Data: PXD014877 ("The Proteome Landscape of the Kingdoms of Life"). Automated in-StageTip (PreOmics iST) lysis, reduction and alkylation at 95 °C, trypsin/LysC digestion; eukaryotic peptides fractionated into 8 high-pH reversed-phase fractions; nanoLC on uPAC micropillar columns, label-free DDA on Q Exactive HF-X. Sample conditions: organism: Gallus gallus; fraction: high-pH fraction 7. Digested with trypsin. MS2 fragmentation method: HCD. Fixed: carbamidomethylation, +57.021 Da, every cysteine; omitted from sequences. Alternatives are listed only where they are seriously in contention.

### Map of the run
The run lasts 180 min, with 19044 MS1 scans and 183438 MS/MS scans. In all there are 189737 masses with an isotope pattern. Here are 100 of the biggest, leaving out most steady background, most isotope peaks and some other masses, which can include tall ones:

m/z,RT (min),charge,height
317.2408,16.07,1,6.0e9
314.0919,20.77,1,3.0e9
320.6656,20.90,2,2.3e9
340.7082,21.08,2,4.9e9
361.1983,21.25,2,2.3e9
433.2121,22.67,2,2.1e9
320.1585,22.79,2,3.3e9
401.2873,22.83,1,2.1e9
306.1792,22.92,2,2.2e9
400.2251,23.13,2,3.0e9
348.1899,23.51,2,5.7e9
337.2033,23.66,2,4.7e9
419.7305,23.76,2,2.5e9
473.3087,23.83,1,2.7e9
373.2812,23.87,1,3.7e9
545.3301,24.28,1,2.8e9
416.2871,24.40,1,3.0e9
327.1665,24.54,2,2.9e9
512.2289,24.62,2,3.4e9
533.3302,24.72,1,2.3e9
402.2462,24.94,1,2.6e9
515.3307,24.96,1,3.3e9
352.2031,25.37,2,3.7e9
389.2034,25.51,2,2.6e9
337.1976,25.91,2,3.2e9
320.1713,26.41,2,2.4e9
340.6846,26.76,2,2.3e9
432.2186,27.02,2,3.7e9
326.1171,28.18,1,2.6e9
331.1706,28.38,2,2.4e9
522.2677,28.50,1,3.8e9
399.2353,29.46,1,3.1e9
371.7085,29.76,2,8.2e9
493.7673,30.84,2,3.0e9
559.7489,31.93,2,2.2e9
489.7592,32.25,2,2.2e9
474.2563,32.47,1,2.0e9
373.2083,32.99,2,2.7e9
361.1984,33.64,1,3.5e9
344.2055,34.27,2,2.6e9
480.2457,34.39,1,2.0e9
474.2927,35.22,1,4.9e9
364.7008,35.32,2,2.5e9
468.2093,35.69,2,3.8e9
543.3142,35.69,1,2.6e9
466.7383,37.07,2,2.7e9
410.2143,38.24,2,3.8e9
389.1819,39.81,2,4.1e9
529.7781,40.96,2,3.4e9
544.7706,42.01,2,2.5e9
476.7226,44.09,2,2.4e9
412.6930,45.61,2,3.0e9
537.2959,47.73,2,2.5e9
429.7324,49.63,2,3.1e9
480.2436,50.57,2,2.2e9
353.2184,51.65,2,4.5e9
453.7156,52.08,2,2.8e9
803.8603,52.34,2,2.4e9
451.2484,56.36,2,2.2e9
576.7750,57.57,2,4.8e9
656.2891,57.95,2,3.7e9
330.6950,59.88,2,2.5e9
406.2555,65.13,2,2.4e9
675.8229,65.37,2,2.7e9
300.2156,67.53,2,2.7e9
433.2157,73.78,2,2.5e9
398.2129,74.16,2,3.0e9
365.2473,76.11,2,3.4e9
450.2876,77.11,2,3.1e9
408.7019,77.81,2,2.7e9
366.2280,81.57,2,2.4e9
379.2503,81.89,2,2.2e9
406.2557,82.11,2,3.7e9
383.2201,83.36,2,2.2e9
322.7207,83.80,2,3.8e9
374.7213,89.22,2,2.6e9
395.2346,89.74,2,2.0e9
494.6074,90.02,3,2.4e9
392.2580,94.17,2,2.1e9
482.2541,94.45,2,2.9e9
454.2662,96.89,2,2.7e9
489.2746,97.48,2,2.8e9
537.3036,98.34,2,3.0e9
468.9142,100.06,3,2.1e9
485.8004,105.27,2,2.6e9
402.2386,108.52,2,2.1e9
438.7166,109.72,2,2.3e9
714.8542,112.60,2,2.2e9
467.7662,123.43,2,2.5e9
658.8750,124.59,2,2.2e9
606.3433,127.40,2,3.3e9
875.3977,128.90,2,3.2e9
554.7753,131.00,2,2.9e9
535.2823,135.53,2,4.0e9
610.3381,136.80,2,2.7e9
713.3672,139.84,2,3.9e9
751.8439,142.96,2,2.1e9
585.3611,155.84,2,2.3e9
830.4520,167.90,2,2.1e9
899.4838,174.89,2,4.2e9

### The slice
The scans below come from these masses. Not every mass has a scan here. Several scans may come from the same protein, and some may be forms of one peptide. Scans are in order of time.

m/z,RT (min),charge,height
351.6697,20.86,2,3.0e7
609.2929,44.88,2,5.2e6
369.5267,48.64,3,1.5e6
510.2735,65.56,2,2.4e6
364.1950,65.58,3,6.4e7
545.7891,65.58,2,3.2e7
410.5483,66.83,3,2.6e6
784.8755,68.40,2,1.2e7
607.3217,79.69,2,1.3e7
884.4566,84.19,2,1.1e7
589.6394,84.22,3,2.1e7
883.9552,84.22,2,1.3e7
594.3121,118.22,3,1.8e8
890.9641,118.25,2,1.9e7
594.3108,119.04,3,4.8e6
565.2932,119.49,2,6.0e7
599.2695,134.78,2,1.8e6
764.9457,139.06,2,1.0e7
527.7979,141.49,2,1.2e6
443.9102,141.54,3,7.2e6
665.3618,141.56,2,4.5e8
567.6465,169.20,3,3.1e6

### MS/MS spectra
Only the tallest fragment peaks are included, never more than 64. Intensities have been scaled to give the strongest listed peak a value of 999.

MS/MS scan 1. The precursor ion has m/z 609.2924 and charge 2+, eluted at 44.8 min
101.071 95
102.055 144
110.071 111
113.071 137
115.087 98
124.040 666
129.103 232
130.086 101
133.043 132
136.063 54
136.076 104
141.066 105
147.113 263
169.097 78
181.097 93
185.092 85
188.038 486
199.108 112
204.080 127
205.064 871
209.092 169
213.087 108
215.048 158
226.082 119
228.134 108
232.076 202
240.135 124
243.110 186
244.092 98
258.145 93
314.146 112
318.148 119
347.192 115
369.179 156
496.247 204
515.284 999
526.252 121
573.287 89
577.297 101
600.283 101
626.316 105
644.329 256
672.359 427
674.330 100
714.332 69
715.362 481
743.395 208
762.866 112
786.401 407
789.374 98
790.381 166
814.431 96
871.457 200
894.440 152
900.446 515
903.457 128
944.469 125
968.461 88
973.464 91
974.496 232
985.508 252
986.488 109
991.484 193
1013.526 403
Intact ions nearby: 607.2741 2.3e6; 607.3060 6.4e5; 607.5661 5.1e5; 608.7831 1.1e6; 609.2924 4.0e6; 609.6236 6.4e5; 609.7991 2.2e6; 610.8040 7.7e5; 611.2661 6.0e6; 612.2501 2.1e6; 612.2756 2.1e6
Call: GM(+15.99)LNAAEPAAEK
ID confidence: 99%
Also possible: nothing close
Peaks accounted for:
- 102.055: immonium E
- 129.103: y1-H2O
- 130.086: y1-NH3
- 141.066: b2-CH4SO
- 147.113: y1
- 205.064: b2
- 240.135: internal-PAA
- 258.145: y2-H2O
- 318.148: b3
- 347.192: y3
- 369.179: internal-AAEP
- 515.284: y5
- 577.297: precursor-CH4SO++
- 600.283: precursor-H2O++
- 626.316: y6-H2O
- 644.329: y6
- 715.362: y7
- 786.401: y8
- 900.446: y9
- 1013.526: y10

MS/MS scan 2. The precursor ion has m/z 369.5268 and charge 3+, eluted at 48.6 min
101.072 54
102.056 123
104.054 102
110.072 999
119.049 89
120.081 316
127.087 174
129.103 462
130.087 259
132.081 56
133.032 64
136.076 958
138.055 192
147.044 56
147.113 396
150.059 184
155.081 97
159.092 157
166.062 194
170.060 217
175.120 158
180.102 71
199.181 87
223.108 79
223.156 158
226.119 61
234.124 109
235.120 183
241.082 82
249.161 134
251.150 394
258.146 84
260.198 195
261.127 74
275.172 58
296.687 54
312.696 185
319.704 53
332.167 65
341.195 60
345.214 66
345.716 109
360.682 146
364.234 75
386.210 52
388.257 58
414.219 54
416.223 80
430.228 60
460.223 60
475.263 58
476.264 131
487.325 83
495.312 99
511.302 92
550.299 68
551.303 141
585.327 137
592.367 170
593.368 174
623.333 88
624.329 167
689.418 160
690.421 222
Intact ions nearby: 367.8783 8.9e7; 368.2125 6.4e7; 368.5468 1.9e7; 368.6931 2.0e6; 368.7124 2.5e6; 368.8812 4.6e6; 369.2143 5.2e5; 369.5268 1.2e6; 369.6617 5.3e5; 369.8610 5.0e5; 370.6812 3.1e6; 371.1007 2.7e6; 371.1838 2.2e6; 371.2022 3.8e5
Call: AM(+15.99)SYHLIQK
ID confidence: 95%
Also possible: nothing close
Peaks accounted for:
- 101.072: immonium Q
- 104.054: immonium M
- 110.072: immonium H
- 129.103: y1-H2O
- 130.087: y1-NH3
- 136.076: immonium Y
- 147.113: y1
- 155.081: b2-CH4SO
- 258.146: y2-NH3
- 275.172: y2
- 319.704: y5++
- 364.234: internal-HLI
- 388.257: y3

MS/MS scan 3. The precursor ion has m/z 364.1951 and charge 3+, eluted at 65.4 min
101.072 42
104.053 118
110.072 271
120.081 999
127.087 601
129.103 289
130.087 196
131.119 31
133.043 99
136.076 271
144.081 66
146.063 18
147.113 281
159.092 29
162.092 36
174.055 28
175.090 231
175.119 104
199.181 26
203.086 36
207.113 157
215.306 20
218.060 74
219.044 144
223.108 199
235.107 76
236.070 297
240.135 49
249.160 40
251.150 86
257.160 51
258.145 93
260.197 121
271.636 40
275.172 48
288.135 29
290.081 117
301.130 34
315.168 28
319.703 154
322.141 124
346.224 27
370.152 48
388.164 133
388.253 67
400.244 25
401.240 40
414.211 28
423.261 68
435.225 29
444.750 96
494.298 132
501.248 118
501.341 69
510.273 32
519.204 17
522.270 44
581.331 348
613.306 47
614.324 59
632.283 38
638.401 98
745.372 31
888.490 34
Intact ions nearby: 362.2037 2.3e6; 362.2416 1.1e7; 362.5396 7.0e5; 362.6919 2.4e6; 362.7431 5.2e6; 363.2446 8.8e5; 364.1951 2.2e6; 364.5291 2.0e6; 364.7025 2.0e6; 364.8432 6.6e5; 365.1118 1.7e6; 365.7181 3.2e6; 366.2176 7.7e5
Against scan 2, the neutral mass is about 16.00 Da lighter. Shared peaks include that scan's y1, y2, y3 and y5++.
Call: AMSYHLIQK
ID confidence: 99%
Also possible: nothing close
Peaks accounted for:
- 101.072: immonium Q
- 104.053: immonium M
- 110.072: immonium H
- 129.103: y1-H2O
- 130.087: y1-NH3
- 136.076: immonium Y
- 147.113: y1
- 175.090: a2
- 203.086: b2
- 257.160: y2-H2O
- 258.145: y2-NH3
- 275.172: y2
- 319.703: y5++
- 370.152: internal-SYH-H2O
- 388.164: internal-SYH
- 388.253: y3
- 444.750: y7++
- 501.248: internal-SYHL
- 501.341: y4
- 510.273: y8++
- 519.204: internal-MSYH
- 638.401: y5
- 888.490: y7

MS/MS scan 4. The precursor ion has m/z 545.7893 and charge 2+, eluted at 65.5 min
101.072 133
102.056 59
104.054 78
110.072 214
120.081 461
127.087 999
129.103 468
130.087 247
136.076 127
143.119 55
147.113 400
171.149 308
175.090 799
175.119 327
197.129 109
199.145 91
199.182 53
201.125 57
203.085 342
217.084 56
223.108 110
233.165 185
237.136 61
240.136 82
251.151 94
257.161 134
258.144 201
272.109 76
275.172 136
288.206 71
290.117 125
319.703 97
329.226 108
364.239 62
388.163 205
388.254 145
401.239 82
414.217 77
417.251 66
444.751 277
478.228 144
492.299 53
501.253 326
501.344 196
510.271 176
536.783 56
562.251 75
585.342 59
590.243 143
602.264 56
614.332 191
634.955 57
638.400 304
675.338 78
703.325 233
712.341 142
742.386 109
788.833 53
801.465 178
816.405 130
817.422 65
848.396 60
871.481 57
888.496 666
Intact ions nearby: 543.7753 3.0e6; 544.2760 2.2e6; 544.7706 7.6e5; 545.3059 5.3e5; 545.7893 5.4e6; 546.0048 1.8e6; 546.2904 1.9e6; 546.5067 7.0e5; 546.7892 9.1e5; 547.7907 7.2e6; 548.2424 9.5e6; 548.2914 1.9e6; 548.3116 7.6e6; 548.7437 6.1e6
Same neutral mass as scan 3, in a different charge state and at about the same time. Shared peaks include that scan's y2, y3, y4, y5, y5++, y7, y7++ and y8++.
Call: AMSYHLIQK
ID confidence: 99%
Also possible: nothing close
Peaks accounted for:
- 101.072: immonium Q
- 104.054: immonium M
- 110.072: immonium H
- 129.103: y1-H2O
- 130.087: y1-NH3
- 136.076: immonium Y
- 147.113: y1
- 175.090: a2
- 203.085: b2
- 251.151: internal-HL
- 257.161: y2-H2O
- 258.144: y2-NH3
- 272.109: b3-H2O
- 275.172: y2
- 290.117: b3
- 319.703: y5++
- 388.163: internal-SYH
- 388.254: y3
- 401.239: y6++
- 414.217: internal-YHL
- 444.751: y7++
- 501.344: y4
- 510.271: y8++
- 536.783: precursor-H2O++
- 590.243: b5
- 638.400: y5
- 703.325: b6
- 801.465: y6
- 816.405: b7
- 888.496: y7

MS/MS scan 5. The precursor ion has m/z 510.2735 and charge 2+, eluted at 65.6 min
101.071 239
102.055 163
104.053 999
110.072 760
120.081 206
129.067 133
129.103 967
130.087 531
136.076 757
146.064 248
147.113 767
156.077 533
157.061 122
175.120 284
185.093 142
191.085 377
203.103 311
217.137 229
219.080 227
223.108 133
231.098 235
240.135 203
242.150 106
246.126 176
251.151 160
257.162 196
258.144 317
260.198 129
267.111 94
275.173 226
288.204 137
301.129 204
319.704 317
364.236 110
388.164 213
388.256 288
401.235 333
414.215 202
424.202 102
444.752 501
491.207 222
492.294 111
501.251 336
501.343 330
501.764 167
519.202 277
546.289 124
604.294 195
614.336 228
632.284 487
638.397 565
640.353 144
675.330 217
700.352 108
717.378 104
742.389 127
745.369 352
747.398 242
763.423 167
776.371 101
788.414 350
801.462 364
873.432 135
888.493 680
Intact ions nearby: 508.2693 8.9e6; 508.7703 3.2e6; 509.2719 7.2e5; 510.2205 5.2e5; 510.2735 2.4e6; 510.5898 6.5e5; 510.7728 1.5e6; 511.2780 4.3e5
Compared with scan 3, this peptide measures about 71.03 Da lighter. Shared peaks include scan 3's y1, y2, y3, y4, y5, y5++, y7 and y7++.
Call: MSYHLIQK
ID confidence: 90%
Also possible: nothing close
Peaks accounted for:
- 101.071: immonium Q
- 104.053: immonium M
- 110.072: immonium H
- 129.103: y1-H2O
- 130.087: y1-NH3
- 136.076: immonium Y
- 147.113: y1
- 191.085: a2
- 219.080: b2
- 242.150: internal-IQ
- 251.151: internal-HL
- 257.162: y2-H2O
- 258.144: y2-NH3
- 275.173: y2
- 301.129: internal-YH
- 319.704: y5++
- 364.236: internal-HLI
- 388.164: internal-SYH
- 388.256: y3
- 401.235: y6++
- 414.215: internal-YHL
- 444.752: y7++
- 491.207: a4
- 492.294: internal-HLIQ
- 501.343: y4
- 501.764: precursor-NH3++
- 519.202: b4
- 604.294: a5
- 632.284: b5
- 638.397: y5
- 717.378: a6
- 745.369: b6
- 801.462: y6
- 873.432: b7
- 888.493: y7

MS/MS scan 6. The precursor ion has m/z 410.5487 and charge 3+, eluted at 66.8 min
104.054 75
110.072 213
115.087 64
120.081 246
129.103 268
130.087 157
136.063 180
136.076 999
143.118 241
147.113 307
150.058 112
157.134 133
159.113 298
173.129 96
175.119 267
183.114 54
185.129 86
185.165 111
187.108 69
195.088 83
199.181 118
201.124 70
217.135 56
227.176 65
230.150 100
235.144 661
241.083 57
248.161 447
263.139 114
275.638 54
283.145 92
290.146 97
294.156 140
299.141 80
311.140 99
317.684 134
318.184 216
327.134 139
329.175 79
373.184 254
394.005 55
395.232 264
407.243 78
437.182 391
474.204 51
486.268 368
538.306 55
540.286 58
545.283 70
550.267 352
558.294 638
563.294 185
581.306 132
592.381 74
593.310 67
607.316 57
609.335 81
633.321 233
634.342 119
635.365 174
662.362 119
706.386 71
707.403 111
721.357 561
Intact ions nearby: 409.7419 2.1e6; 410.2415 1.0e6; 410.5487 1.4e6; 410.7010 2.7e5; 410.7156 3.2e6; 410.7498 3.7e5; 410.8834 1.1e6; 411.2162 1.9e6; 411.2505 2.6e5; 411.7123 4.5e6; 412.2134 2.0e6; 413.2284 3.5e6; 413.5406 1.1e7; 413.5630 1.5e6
Call: VGHISSVLM(+15.99)DR
ID confidence: 99%
Also possible: nothing close
Peaks accounted for:
- 104.054: immonium M
- 110.072: immonium H
- 129.103: a2
- 175.119: y1
- 275.638: y4++
- 290.146: y2
- 294.156: b3
- 373.184: y3-CH4SO
- 407.243: b4
- 437.182: y3
- 486.268: y4-CH4SO
- 550.267: y4
- 563.294: b6-H2O
- 581.306: b6
- 662.362: b7-H2O

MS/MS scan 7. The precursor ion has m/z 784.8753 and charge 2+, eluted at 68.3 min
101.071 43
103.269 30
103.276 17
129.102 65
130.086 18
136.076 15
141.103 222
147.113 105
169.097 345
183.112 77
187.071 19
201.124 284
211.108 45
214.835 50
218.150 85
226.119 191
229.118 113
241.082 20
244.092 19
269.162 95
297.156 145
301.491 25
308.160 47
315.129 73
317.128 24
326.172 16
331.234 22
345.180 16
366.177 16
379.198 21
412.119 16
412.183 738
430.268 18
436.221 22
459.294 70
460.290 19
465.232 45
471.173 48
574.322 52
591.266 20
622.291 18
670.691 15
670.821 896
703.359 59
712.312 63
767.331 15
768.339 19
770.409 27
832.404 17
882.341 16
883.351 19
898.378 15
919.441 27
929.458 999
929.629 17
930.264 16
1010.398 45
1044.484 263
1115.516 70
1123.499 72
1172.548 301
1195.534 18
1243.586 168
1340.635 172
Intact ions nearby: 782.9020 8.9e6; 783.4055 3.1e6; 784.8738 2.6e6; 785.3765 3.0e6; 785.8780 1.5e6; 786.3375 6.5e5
Call: EVPAGADPEEDQLAK
ID confidence: 99%
Also possible: nothing close
Peaks accounted for:
- 101.071: immonium Q
- 129.102: y1-H2O
- 130.086: y1-NH3
- 141.103: internal-PA-CO
- 147.113: y1
- 169.097: internal-PA
- 187.071: internal-AD
- 201.124: a2
- 211.108: b2-H2O
- 218.150: y2
- 226.119: internal-PAG
- 229.118: b2
- 244.092: internal-DQ
- 297.156: internal-PAGA
- 308.160: b3-H2O
- 315.129: internal-AGAD
- 326.172: b3
- 331.234: y3
- 379.198: b4-H2O
- 412.183: internal-PAGAD
- 436.221: b5-H2O
- 459.294: y4
- 465.232: y8++
- 471.173: internal-DPEE
- 574.322: y5
- 622.291: y12++
- 670.821: y13++
- 703.359: y6
- 712.312: internal-PEEDQL
- 832.404: y7
- 929.458: y8
- 1044.484: y9
- 1115.516: y10
- 1172.548: y11
- 1243.586: y12
- 1340.635: y13

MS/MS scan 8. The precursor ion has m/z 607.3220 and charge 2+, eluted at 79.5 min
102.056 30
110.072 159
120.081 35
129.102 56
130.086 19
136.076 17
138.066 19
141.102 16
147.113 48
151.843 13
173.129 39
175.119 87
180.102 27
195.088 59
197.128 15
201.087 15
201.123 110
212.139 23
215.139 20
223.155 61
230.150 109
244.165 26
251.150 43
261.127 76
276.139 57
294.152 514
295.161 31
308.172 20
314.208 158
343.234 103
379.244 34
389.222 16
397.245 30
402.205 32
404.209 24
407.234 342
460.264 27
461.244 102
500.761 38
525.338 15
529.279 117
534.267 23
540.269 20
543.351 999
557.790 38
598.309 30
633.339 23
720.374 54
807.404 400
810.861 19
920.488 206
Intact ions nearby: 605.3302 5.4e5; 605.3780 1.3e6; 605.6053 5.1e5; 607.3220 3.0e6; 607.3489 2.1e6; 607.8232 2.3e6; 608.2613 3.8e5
Relative to scan 6, the neutral mass is about 15.99 Da lighter. Shared peaks include scan 6's b3, b4 and y1. Moved by the same mass: scan 6's y4 to 534.267.
Call: VGHISSVLMDR
ID confidence: 99%
Also possible: nothing close
Peaks accounted for:
- 110.072: immonium H
- 129.102: a2
- 173.129: internal-IS-CO
- 175.119: y1
- 195.088: internal-GH
- 201.123: internal-IS
- 223.155: internal-HI-CO
- 251.150: internal-HI
- 294.152: b3
- 308.172: y5-H2O++
- 379.244: a4
- 389.222: b4-H2O
- 404.209: y7++
- 407.234: b4
- 529.279: y9++
- 534.267: y4
- 557.790: y10++
- 598.309: precursor-H2O++
- 633.339: y5
- 720.374: y6
- 807.404: y7
- 920.488: y8

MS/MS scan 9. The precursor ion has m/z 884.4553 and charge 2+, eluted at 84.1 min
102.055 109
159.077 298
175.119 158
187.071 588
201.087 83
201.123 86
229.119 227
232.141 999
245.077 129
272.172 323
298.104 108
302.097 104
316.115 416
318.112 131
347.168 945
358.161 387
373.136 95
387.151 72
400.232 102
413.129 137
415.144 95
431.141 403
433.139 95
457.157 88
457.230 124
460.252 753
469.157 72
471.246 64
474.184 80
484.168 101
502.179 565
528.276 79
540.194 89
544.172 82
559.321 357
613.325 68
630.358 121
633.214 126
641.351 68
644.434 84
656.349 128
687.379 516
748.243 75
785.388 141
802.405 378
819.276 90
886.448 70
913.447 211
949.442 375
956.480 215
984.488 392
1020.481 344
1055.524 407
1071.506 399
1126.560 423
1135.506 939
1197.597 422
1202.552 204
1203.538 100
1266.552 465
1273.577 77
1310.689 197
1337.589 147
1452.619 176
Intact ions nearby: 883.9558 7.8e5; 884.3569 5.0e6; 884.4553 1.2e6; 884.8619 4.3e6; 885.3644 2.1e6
Call: VEEVLAAAAQEQQQPR via the M+1 peak
ID confidence: 99%
Also possible: nothing close
Peaks accounted for:
- 102.055: immonium E
- 175.119: y1
- 201.123: a2
- 229.119: b2
- 272.172: y2
- 358.161: b3
- 400.232: y3
- 457.230: b4
- 471.246: internal-EEVL
- 641.351: b6
- 656.349: y5
- 785.388: y6
- 913.447: y7
- 984.488: y8
- 1055.524: y9
- 1126.560: y10
- 1197.597: y11
- 1310.689: y12

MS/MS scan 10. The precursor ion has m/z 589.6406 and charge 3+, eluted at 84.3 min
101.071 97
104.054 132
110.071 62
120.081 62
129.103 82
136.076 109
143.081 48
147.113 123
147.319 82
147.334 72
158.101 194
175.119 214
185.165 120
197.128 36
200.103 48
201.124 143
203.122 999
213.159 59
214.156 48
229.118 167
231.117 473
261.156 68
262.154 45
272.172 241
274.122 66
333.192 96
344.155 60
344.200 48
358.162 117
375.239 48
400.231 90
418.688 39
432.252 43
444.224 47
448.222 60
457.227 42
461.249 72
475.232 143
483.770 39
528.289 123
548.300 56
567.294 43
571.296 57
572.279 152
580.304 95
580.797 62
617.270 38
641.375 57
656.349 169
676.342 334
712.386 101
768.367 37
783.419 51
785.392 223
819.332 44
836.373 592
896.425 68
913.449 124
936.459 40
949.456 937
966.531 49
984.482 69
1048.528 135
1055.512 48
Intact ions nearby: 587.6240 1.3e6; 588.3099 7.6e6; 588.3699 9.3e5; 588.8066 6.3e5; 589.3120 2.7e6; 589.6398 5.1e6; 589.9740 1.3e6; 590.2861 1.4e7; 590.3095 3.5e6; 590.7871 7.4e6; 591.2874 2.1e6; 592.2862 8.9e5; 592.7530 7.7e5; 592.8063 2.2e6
Call: VEEVLAAAAQEQQQPR
ID confidence: 99%
Also possible: nothing close
Peaks accounted for:
- 101.071: immonium Q
- 175.119: y1
- 201.124: a2
- 229.118: b2
- 272.172: y2
- 358.162: b3
- 400.231: y3
- 448.222: y7-H2O++
- 457.227: b4
- 528.289: y4
- 656.349: y5
- 712.386: b7
- 768.367: y6-NH3
- 783.419: b8
- 785.392: y6
- 896.425: y7-NH3
- 913.449: y7
- 984.482: y8
- 1055.512: y9

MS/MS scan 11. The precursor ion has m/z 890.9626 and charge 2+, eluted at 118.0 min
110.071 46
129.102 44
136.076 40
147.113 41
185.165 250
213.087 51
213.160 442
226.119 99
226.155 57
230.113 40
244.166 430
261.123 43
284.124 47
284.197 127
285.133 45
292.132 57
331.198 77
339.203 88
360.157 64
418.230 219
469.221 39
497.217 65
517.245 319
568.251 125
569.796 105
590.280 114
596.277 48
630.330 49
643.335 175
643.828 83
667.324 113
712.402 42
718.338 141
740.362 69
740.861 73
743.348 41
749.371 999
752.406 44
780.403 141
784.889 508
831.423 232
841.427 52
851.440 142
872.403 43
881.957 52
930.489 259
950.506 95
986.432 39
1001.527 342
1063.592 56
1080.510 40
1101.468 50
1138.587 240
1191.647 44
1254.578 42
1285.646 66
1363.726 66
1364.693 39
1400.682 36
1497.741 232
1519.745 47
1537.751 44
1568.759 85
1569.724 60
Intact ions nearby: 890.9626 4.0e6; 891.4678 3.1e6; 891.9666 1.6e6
Call: VLAPDFHAVIQGDSSPK
ID confidence: 99%
Also possible: nothing close
Peaks accounted for:
- 110.071: immonium H
- 129.102: y1-H2O
- 147.113: y1
- 185.165: a2
- 213.087: internal-PD
- 213.160: b2
- 226.155: y2-H2O
- 244.166: y2
- 284.124: internal-APD
- 284.197: b3
- 285.133: internal-FH
- 331.198: y3
- 360.157: internal-PDF
- 418.230: y4
- 497.217: internal-PDFH
- 568.251: internal-PDFHA
- 569.796: y11++
- 590.280: y6
- 667.324: internal-PDFHAV
- 718.338: y7
- 740.362: y14-H2O++
- 740.861: y14-NH3++
- 749.371: y14++
- 752.406: a7
- 780.403: b7
- 784.889: y15++
- 831.423: y8
- 841.427: y16++
- 851.440: b8
- 881.957: precursor-H2O++
- 930.489: y9
- 950.506: b9
- 1001.527: y10
- 1063.592: b10
- 1138.587: y11
- 1191.647: b11
- 1285.646: y12
- 1400.682: y13
- 1497.741: y14
- 1519.745: b15-H2O
- 1537.751: b15
- 1568.759: y15

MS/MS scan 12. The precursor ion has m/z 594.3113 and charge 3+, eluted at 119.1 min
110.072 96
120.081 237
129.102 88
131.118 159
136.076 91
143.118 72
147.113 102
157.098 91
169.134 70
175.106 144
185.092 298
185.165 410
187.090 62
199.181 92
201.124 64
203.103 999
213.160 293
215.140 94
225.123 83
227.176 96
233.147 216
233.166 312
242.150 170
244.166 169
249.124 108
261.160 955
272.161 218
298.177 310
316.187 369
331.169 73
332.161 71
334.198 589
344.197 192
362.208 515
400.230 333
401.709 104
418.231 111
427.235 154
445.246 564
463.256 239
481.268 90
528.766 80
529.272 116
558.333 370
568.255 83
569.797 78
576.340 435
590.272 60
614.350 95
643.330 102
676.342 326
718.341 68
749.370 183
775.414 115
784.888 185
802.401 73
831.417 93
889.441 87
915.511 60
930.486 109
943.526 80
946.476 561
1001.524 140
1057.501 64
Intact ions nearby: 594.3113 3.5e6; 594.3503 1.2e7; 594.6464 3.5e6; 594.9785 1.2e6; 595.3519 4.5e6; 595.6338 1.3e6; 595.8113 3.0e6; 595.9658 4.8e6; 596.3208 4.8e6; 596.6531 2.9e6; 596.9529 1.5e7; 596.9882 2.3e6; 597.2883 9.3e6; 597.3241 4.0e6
Same neutral mass as scan 11, in a different charge state. Recurring here: scan 11's y6, y7, y8, y9, y10, y11++, y14++ and y15++.
Call: VLAPDFHAVIQGDSSPK
ID confidence: 99%
Also possible: nothing close
Peaks accounted for:
- 110.072: immonium H
- 120.081: immonium F
- 129.102: y1-H2O
- 147.113: y1
- 157.098: y3-H2O++
- 185.165: a2
- 213.160: b2
- 244.166: y2
- 418.231: y4
- 569.797: y11++
- 590.272: y6
- 643.330: y12++
- 718.341: y7
- 749.370: y14++
- 784.888: y15++
- 831.417: y8
- 930.486: y9
- 1001.524: y10

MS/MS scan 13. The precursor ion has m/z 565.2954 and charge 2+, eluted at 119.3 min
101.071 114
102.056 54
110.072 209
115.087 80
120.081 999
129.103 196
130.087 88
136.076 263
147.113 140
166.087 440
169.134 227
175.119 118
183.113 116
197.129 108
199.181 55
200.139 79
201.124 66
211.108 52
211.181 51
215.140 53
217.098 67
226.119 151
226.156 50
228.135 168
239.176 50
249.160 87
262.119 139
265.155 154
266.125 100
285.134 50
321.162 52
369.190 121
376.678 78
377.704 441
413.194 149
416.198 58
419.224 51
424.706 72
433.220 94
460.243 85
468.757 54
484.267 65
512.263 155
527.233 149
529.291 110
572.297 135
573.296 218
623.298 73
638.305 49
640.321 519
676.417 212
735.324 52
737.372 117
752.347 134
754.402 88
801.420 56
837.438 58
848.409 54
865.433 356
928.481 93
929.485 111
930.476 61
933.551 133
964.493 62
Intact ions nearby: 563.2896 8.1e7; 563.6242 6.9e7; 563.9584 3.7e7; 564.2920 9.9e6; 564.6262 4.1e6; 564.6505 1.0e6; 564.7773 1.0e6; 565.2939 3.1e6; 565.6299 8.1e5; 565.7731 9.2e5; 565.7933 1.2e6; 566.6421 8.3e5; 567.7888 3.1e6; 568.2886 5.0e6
Call: LNFHQPQVF
ID confidence: 99%
Also possible: nothing close
Peaks accounted for:
- 101.071: immonium Q
- 110.072: immonium H
- 120.081: immonium F
- 166.087: y1
- 200.139: a2
- 211.108: b2-NH3
- 226.119: internal-QP
- 228.135: b2
- 262.119: internal-NF
- 265.155: y2
- 266.125: internal-HQ
- 285.134: internal-FH
- 369.190: b6++
- 413.194: internal-FHQ
- 424.706: b7-NH3++
- 433.220: b7++
- 484.267: a4
- 512.263: b4
- 527.233: internal-NFHQ
- 623.298: b5-NH3
- 640.321: b5
- 737.372: b6
- 837.438: a7
- 848.409: b7-NH3
- 865.433: b7
- 964.493: b8

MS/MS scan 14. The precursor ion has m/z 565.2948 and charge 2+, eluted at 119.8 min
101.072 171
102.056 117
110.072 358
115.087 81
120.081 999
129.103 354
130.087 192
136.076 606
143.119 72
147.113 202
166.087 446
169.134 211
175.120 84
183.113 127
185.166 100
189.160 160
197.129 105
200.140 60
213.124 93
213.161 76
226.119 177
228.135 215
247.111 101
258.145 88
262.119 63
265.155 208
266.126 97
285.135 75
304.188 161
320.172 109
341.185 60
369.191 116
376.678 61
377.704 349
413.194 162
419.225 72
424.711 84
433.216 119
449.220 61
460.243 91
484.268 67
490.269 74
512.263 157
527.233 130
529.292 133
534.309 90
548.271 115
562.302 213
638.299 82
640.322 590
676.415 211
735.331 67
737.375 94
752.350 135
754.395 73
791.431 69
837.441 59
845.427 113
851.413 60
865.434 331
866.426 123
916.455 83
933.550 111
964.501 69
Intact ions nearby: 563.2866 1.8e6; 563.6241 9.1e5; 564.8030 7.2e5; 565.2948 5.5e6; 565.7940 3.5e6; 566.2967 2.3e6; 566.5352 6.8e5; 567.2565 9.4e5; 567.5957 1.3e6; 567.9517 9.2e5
Same precursor as scan 13. The peaks in common include scan 13's b5, b6, b6++, b7, b7++, b8, y1 and y2.
Call: LNFHQPQVF
ID confidence: 99%
Also possible: nothing close
Peaks accounted for:
- 101.072: immonium Q
- 110.072: immonium H
- 120.081: immonium F
- 166.087: y1
- 200.140: a2
- 228.135: b2
- 265.155: y2
- 369.191: b6++
- 413.194: internal-FHQ
- 424.711: b7-NH3++
- 433.216: b7++
- 484.268: a4
- 490.269: y4
- 512.263: b4
- 527.233: internal-NFHQ
- 640.322: b5
- 737.375: b6
- 837.441: a7
- 865.434: b7
- 964.501: b8

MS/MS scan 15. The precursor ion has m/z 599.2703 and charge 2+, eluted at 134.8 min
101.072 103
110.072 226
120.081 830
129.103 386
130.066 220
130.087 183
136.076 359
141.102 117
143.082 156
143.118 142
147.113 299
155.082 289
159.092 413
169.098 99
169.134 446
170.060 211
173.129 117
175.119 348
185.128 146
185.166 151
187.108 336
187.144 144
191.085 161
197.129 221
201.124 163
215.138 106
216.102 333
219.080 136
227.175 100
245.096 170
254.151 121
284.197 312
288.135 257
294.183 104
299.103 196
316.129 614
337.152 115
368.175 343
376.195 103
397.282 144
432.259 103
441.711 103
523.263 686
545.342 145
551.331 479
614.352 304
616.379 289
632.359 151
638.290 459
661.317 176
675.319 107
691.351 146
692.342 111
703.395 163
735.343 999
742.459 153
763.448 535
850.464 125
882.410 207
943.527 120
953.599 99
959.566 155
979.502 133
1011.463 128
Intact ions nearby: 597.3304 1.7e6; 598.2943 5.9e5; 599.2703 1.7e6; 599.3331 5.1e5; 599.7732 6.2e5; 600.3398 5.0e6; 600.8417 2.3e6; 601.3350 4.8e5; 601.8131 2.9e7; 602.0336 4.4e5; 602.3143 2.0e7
Call: WEFPN(+0.98)FSNR
ID confidence: 99%
Also possible: nothing close
Peaks accounted for:
- 120.081: immonium F
- 159.092: immonium W
- 175.119: y1
- 288.135: a2
- 316.129: b2
- 368.175: y6++
- 376.195: y3
- 441.711: y7++
- 523.263: y4
- 638.290: y5
- 735.343: y6
- 882.410: y7
- 1011.463: y8

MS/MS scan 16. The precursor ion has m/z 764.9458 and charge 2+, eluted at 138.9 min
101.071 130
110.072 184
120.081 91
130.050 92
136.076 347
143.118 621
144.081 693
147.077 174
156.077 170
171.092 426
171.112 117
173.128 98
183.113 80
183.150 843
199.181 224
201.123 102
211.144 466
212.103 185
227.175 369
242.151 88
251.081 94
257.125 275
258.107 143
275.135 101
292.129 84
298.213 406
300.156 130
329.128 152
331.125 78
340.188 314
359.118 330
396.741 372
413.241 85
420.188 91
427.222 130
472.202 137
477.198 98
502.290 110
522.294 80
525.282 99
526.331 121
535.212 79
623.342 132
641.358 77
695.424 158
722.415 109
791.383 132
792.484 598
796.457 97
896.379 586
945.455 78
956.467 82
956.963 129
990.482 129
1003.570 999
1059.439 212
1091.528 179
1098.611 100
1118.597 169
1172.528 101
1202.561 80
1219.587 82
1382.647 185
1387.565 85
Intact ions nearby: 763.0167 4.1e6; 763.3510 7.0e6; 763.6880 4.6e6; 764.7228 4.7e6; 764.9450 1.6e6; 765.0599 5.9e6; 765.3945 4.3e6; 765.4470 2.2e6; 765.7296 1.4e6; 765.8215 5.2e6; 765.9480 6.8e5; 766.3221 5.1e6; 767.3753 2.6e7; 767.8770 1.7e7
Call: LLALDPNPPPAAALR
ID confidence: 90%
Also possible: nothing close
Peaks accounted for:
- 199.181: a2
- 227.175: b2
- 298.213: b3
- 300.156: internal-ALD
- 396.741: y8++
- 413.241: internal-LALD
- 502.290: y10++
- 526.331: b5
- 695.424: y7
- 792.484: y8
- 1003.570: y10
- 1118.597: y11

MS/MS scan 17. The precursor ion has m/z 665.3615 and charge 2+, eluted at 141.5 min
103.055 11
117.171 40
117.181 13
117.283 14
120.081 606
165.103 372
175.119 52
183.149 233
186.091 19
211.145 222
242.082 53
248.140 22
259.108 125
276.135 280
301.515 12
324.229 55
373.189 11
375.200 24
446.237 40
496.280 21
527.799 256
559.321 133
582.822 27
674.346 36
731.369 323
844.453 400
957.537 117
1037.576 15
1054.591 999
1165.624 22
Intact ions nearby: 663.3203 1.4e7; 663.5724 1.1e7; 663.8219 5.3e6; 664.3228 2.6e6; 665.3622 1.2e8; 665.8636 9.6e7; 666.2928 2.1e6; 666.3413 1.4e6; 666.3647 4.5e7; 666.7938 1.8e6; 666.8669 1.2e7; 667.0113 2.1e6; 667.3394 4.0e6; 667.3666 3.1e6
Call: FQPLLGDLAAER
ID confidence: 99%
Also possible: nothing close
Peaks accounted for:
- 120.081: immonium F
- 175.119: y1
- 183.149: internal-PL-CO
- 211.145: internal-PL
- 248.140: a2
- 259.108: b2-NH3
- 276.135: b2
- 324.229: internal-PLL
- 373.189: b3
- 375.200: y3
- 446.237: y4
- 496.280: internal-PLLGD
- 527.799: y10++
- 559.321: y5
- 582.822: y11-H2O++
- 674.346: y6
- 731.369: y7
- 844.453: y8
- 957.537: y9
- 1054.591: y10
- 1165.624: y11-NH3

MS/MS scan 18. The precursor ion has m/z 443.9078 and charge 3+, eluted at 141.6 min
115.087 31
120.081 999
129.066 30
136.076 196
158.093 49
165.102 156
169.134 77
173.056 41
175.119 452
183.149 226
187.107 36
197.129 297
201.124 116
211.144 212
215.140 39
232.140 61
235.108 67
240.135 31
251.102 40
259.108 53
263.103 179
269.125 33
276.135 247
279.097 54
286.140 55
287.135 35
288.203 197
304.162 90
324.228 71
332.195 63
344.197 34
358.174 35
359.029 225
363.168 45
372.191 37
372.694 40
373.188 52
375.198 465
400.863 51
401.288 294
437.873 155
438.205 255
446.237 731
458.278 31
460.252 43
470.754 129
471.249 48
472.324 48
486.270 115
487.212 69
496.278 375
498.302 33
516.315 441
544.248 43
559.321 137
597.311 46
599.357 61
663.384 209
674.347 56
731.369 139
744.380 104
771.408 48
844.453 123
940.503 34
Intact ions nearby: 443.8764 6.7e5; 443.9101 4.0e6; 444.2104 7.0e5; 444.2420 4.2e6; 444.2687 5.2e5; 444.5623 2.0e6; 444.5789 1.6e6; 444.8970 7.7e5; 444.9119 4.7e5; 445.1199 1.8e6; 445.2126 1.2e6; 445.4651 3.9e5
The same neutral mass as scan 17, at another charge and at about the same time. The peaks in common include scan 17's b3, y1, y3, y4, y5, y6, y7 and y8.
Call: FQPLLGDLAAER
ID confidence: 90%
Also possible: nothing close
Peaks accounted for:
- 120.081: immonium F
- 158.093: y1-NH3
- 173.056: internal-GD
- 175.119: y1
- 183.149: internal-PL-CO
- 211.144: internal-PL
- 259.108: b2-NH3
- 276.135: b2
- 286.140: internal-LGD
- 287.135: y2-NH3
- 304.162: y2
- 324.228: internal-PLL
- 358.174: y3-NH3
- 373.188: b3
- 375.198: y3
- 446.237: y4
- 458.278: a4
- 470.754: y9-NH3++
- 486.270: b4
- 496.278: internal-PLLGD
- 559.321: y5
- 599.357: b5
- 674.347: y6
- 731.369: y7
- 771.408: b7
- 844.453: y8
- 940.503: y9-NH3

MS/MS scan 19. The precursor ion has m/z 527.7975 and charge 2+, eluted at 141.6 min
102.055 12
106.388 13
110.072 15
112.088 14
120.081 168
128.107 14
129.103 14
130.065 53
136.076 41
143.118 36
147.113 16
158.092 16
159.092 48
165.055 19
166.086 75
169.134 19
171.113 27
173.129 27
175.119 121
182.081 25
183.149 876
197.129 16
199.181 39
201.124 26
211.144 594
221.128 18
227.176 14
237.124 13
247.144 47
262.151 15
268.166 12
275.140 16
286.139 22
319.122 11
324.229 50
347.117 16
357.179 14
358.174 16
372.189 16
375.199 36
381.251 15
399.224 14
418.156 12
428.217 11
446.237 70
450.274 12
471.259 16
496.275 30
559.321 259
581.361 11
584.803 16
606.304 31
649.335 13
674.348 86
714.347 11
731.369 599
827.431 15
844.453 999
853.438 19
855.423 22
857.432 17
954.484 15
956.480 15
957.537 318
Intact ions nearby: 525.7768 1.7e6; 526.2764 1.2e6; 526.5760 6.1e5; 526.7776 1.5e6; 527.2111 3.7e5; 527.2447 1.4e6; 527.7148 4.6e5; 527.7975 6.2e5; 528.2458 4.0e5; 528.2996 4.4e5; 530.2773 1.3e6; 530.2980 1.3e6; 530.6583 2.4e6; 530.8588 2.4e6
Compared with scan 18, the neutral mass is about 275.12 Da lighter. Recurring here: scan 18's y1, y3, y4, y5, y6, y7 and y8. Shifted by that mass: scan 18's b4 to 211.144 (b2 here), b5 to 324.229 (b3 here), b7 to 496.275 (b5 here).
Call: PLLGDLAAER
ID confidence: 99%
Also possible: nothing close
Peaks accounted for:
- 102.055: immonium E
- 112.088: immonium R-NH3
- 143.118: internal-LG-CO
- 158.092: y1-NH3
- 171.113: internal-LG
- 175.119: y1
- 183.149: a2
- 199.181: internal-LL-CO
- 211.144: b2
- 227.176: internal-LL
- 286.139: internal-LGD
- 324.229: b3
- 357.179: y7-H2O++
- 358.174: y3-NH3
- 375.199: y3
- 381.251: b4
- 399.224: internal-LLGD
- 446.237: y4
- 496.275: b5
- 559.321: y5
- 674.348: y6
- 714.347: y7-NH3
- 731.369: y7
- 827.431: y8-NH3
- 844.453: y8
- 957.537: y9

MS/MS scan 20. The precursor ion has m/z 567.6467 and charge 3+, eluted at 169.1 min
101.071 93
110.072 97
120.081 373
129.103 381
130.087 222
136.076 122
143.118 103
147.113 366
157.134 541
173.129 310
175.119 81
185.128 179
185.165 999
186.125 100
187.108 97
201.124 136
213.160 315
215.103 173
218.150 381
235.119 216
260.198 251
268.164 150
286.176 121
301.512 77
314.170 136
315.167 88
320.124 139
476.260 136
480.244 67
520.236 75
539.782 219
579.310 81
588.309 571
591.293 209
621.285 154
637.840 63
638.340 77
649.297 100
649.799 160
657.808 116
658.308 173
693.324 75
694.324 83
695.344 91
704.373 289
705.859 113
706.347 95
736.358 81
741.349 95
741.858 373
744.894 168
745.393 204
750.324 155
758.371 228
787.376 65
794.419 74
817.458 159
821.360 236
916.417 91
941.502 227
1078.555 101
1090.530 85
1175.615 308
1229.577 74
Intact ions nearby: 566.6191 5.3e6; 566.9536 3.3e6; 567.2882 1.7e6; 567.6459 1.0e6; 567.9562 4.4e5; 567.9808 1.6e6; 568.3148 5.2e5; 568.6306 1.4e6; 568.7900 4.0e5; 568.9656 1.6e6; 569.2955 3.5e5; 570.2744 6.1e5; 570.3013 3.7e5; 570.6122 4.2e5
Call: LVVDVPHYEFLELK
ID confidence: 99%
Also possible: nothing close
Peaks accounted for:
- 110.072: immonium H
- 120.081: immonium F
- 129.103: y1-H2O
- 130.087: y1-NH3
- 136.076: immonium Y
- 147.113: y1
- 185.165: a2
- 187.108: internal-VD-CO
- 213.160: b2
- 215.103: internal-VD
- 235.119: internal-PH
- 260.198: y2
- 314.170: internal-VVD
- 539.782: y8++
- 579.310: y9-H2O++
- 588.309: y9++
- 591.293: b10-H2O++
- 637.840: y10++
- 638.340: y10++ isotope
- 695.344: y11++
- 744.894: y12++
- 745.393: y12++ isotope
- 787.376: internal-PHYEFL
- 794.419: y13++
- 941.502: y7
- 1078.555: y8
- 1175.615: y9

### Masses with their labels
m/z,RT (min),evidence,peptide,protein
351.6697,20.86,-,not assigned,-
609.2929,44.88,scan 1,GM(+15.99)LNAAEPAAEK,TBRG4
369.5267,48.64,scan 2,AM(+15.99)SYHLIQK,TBRG4
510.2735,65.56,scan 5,MSYHLIQK,TBRG4
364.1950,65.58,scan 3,AMSYHLIQK,TBRG4
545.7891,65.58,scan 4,AMSYHLIQK,TBRG4
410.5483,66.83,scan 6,VGHISSVLM(+15.99)DR,TBRG4
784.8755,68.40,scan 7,EVPAGADPEEDQLAK,RRS1
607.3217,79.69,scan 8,VGHISSVLMDR,TBRG4
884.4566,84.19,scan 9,VEEVLAAAAQEQQQPR via the M+1 peak,RRS1
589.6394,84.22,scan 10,VEEVLAAAAQEQQQPR,RRS1
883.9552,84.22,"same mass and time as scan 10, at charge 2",VEEVLAAAAQEQQQPR,RRS1
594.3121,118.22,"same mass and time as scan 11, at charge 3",VLAPDFHAVIQGDSSPK,TBRG4
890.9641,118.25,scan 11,VLAPDFHAVIQGDSSPK,TBRG4
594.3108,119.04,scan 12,VLAPDFHAVIQGDSSPK,TBRG4
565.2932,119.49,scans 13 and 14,LNFHQPQVF,TBRG4
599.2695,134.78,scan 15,WEFPN(+0.98)FSNR,TBRG4
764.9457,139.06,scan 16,LLALDPNPPPAAALR,RRS1
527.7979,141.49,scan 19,PLLGDLAAER,RRS1
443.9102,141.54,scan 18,FQPLLGDLAAER,RRS1
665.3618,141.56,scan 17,FQPLLGDLAAER,RRS1
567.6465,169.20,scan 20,LVVDVPHYEFLELK,TBRG4

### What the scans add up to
- Scans 1, 2, 3, 4, 5, 6, 8, 11, 12, 13, 14, 15 and 20: 8 peptides of FAST kinase domain-containing protein 4 (TBRG4, A0A8V1AC66). These scans cover residues 235-245, 282-290, 309-317, 434-450, 480-491, 569-577 and 598-611 of its 634 residues.
- Scans 7, 9, 10, 16, 17, 18 and 19: 5 peptides of Ribosome biogenesis regulatory protein (RRS1, A0A8V0XK68). These scans cover residues 6-21, 38-52, 164-178 and 260-271 of its 356 residues.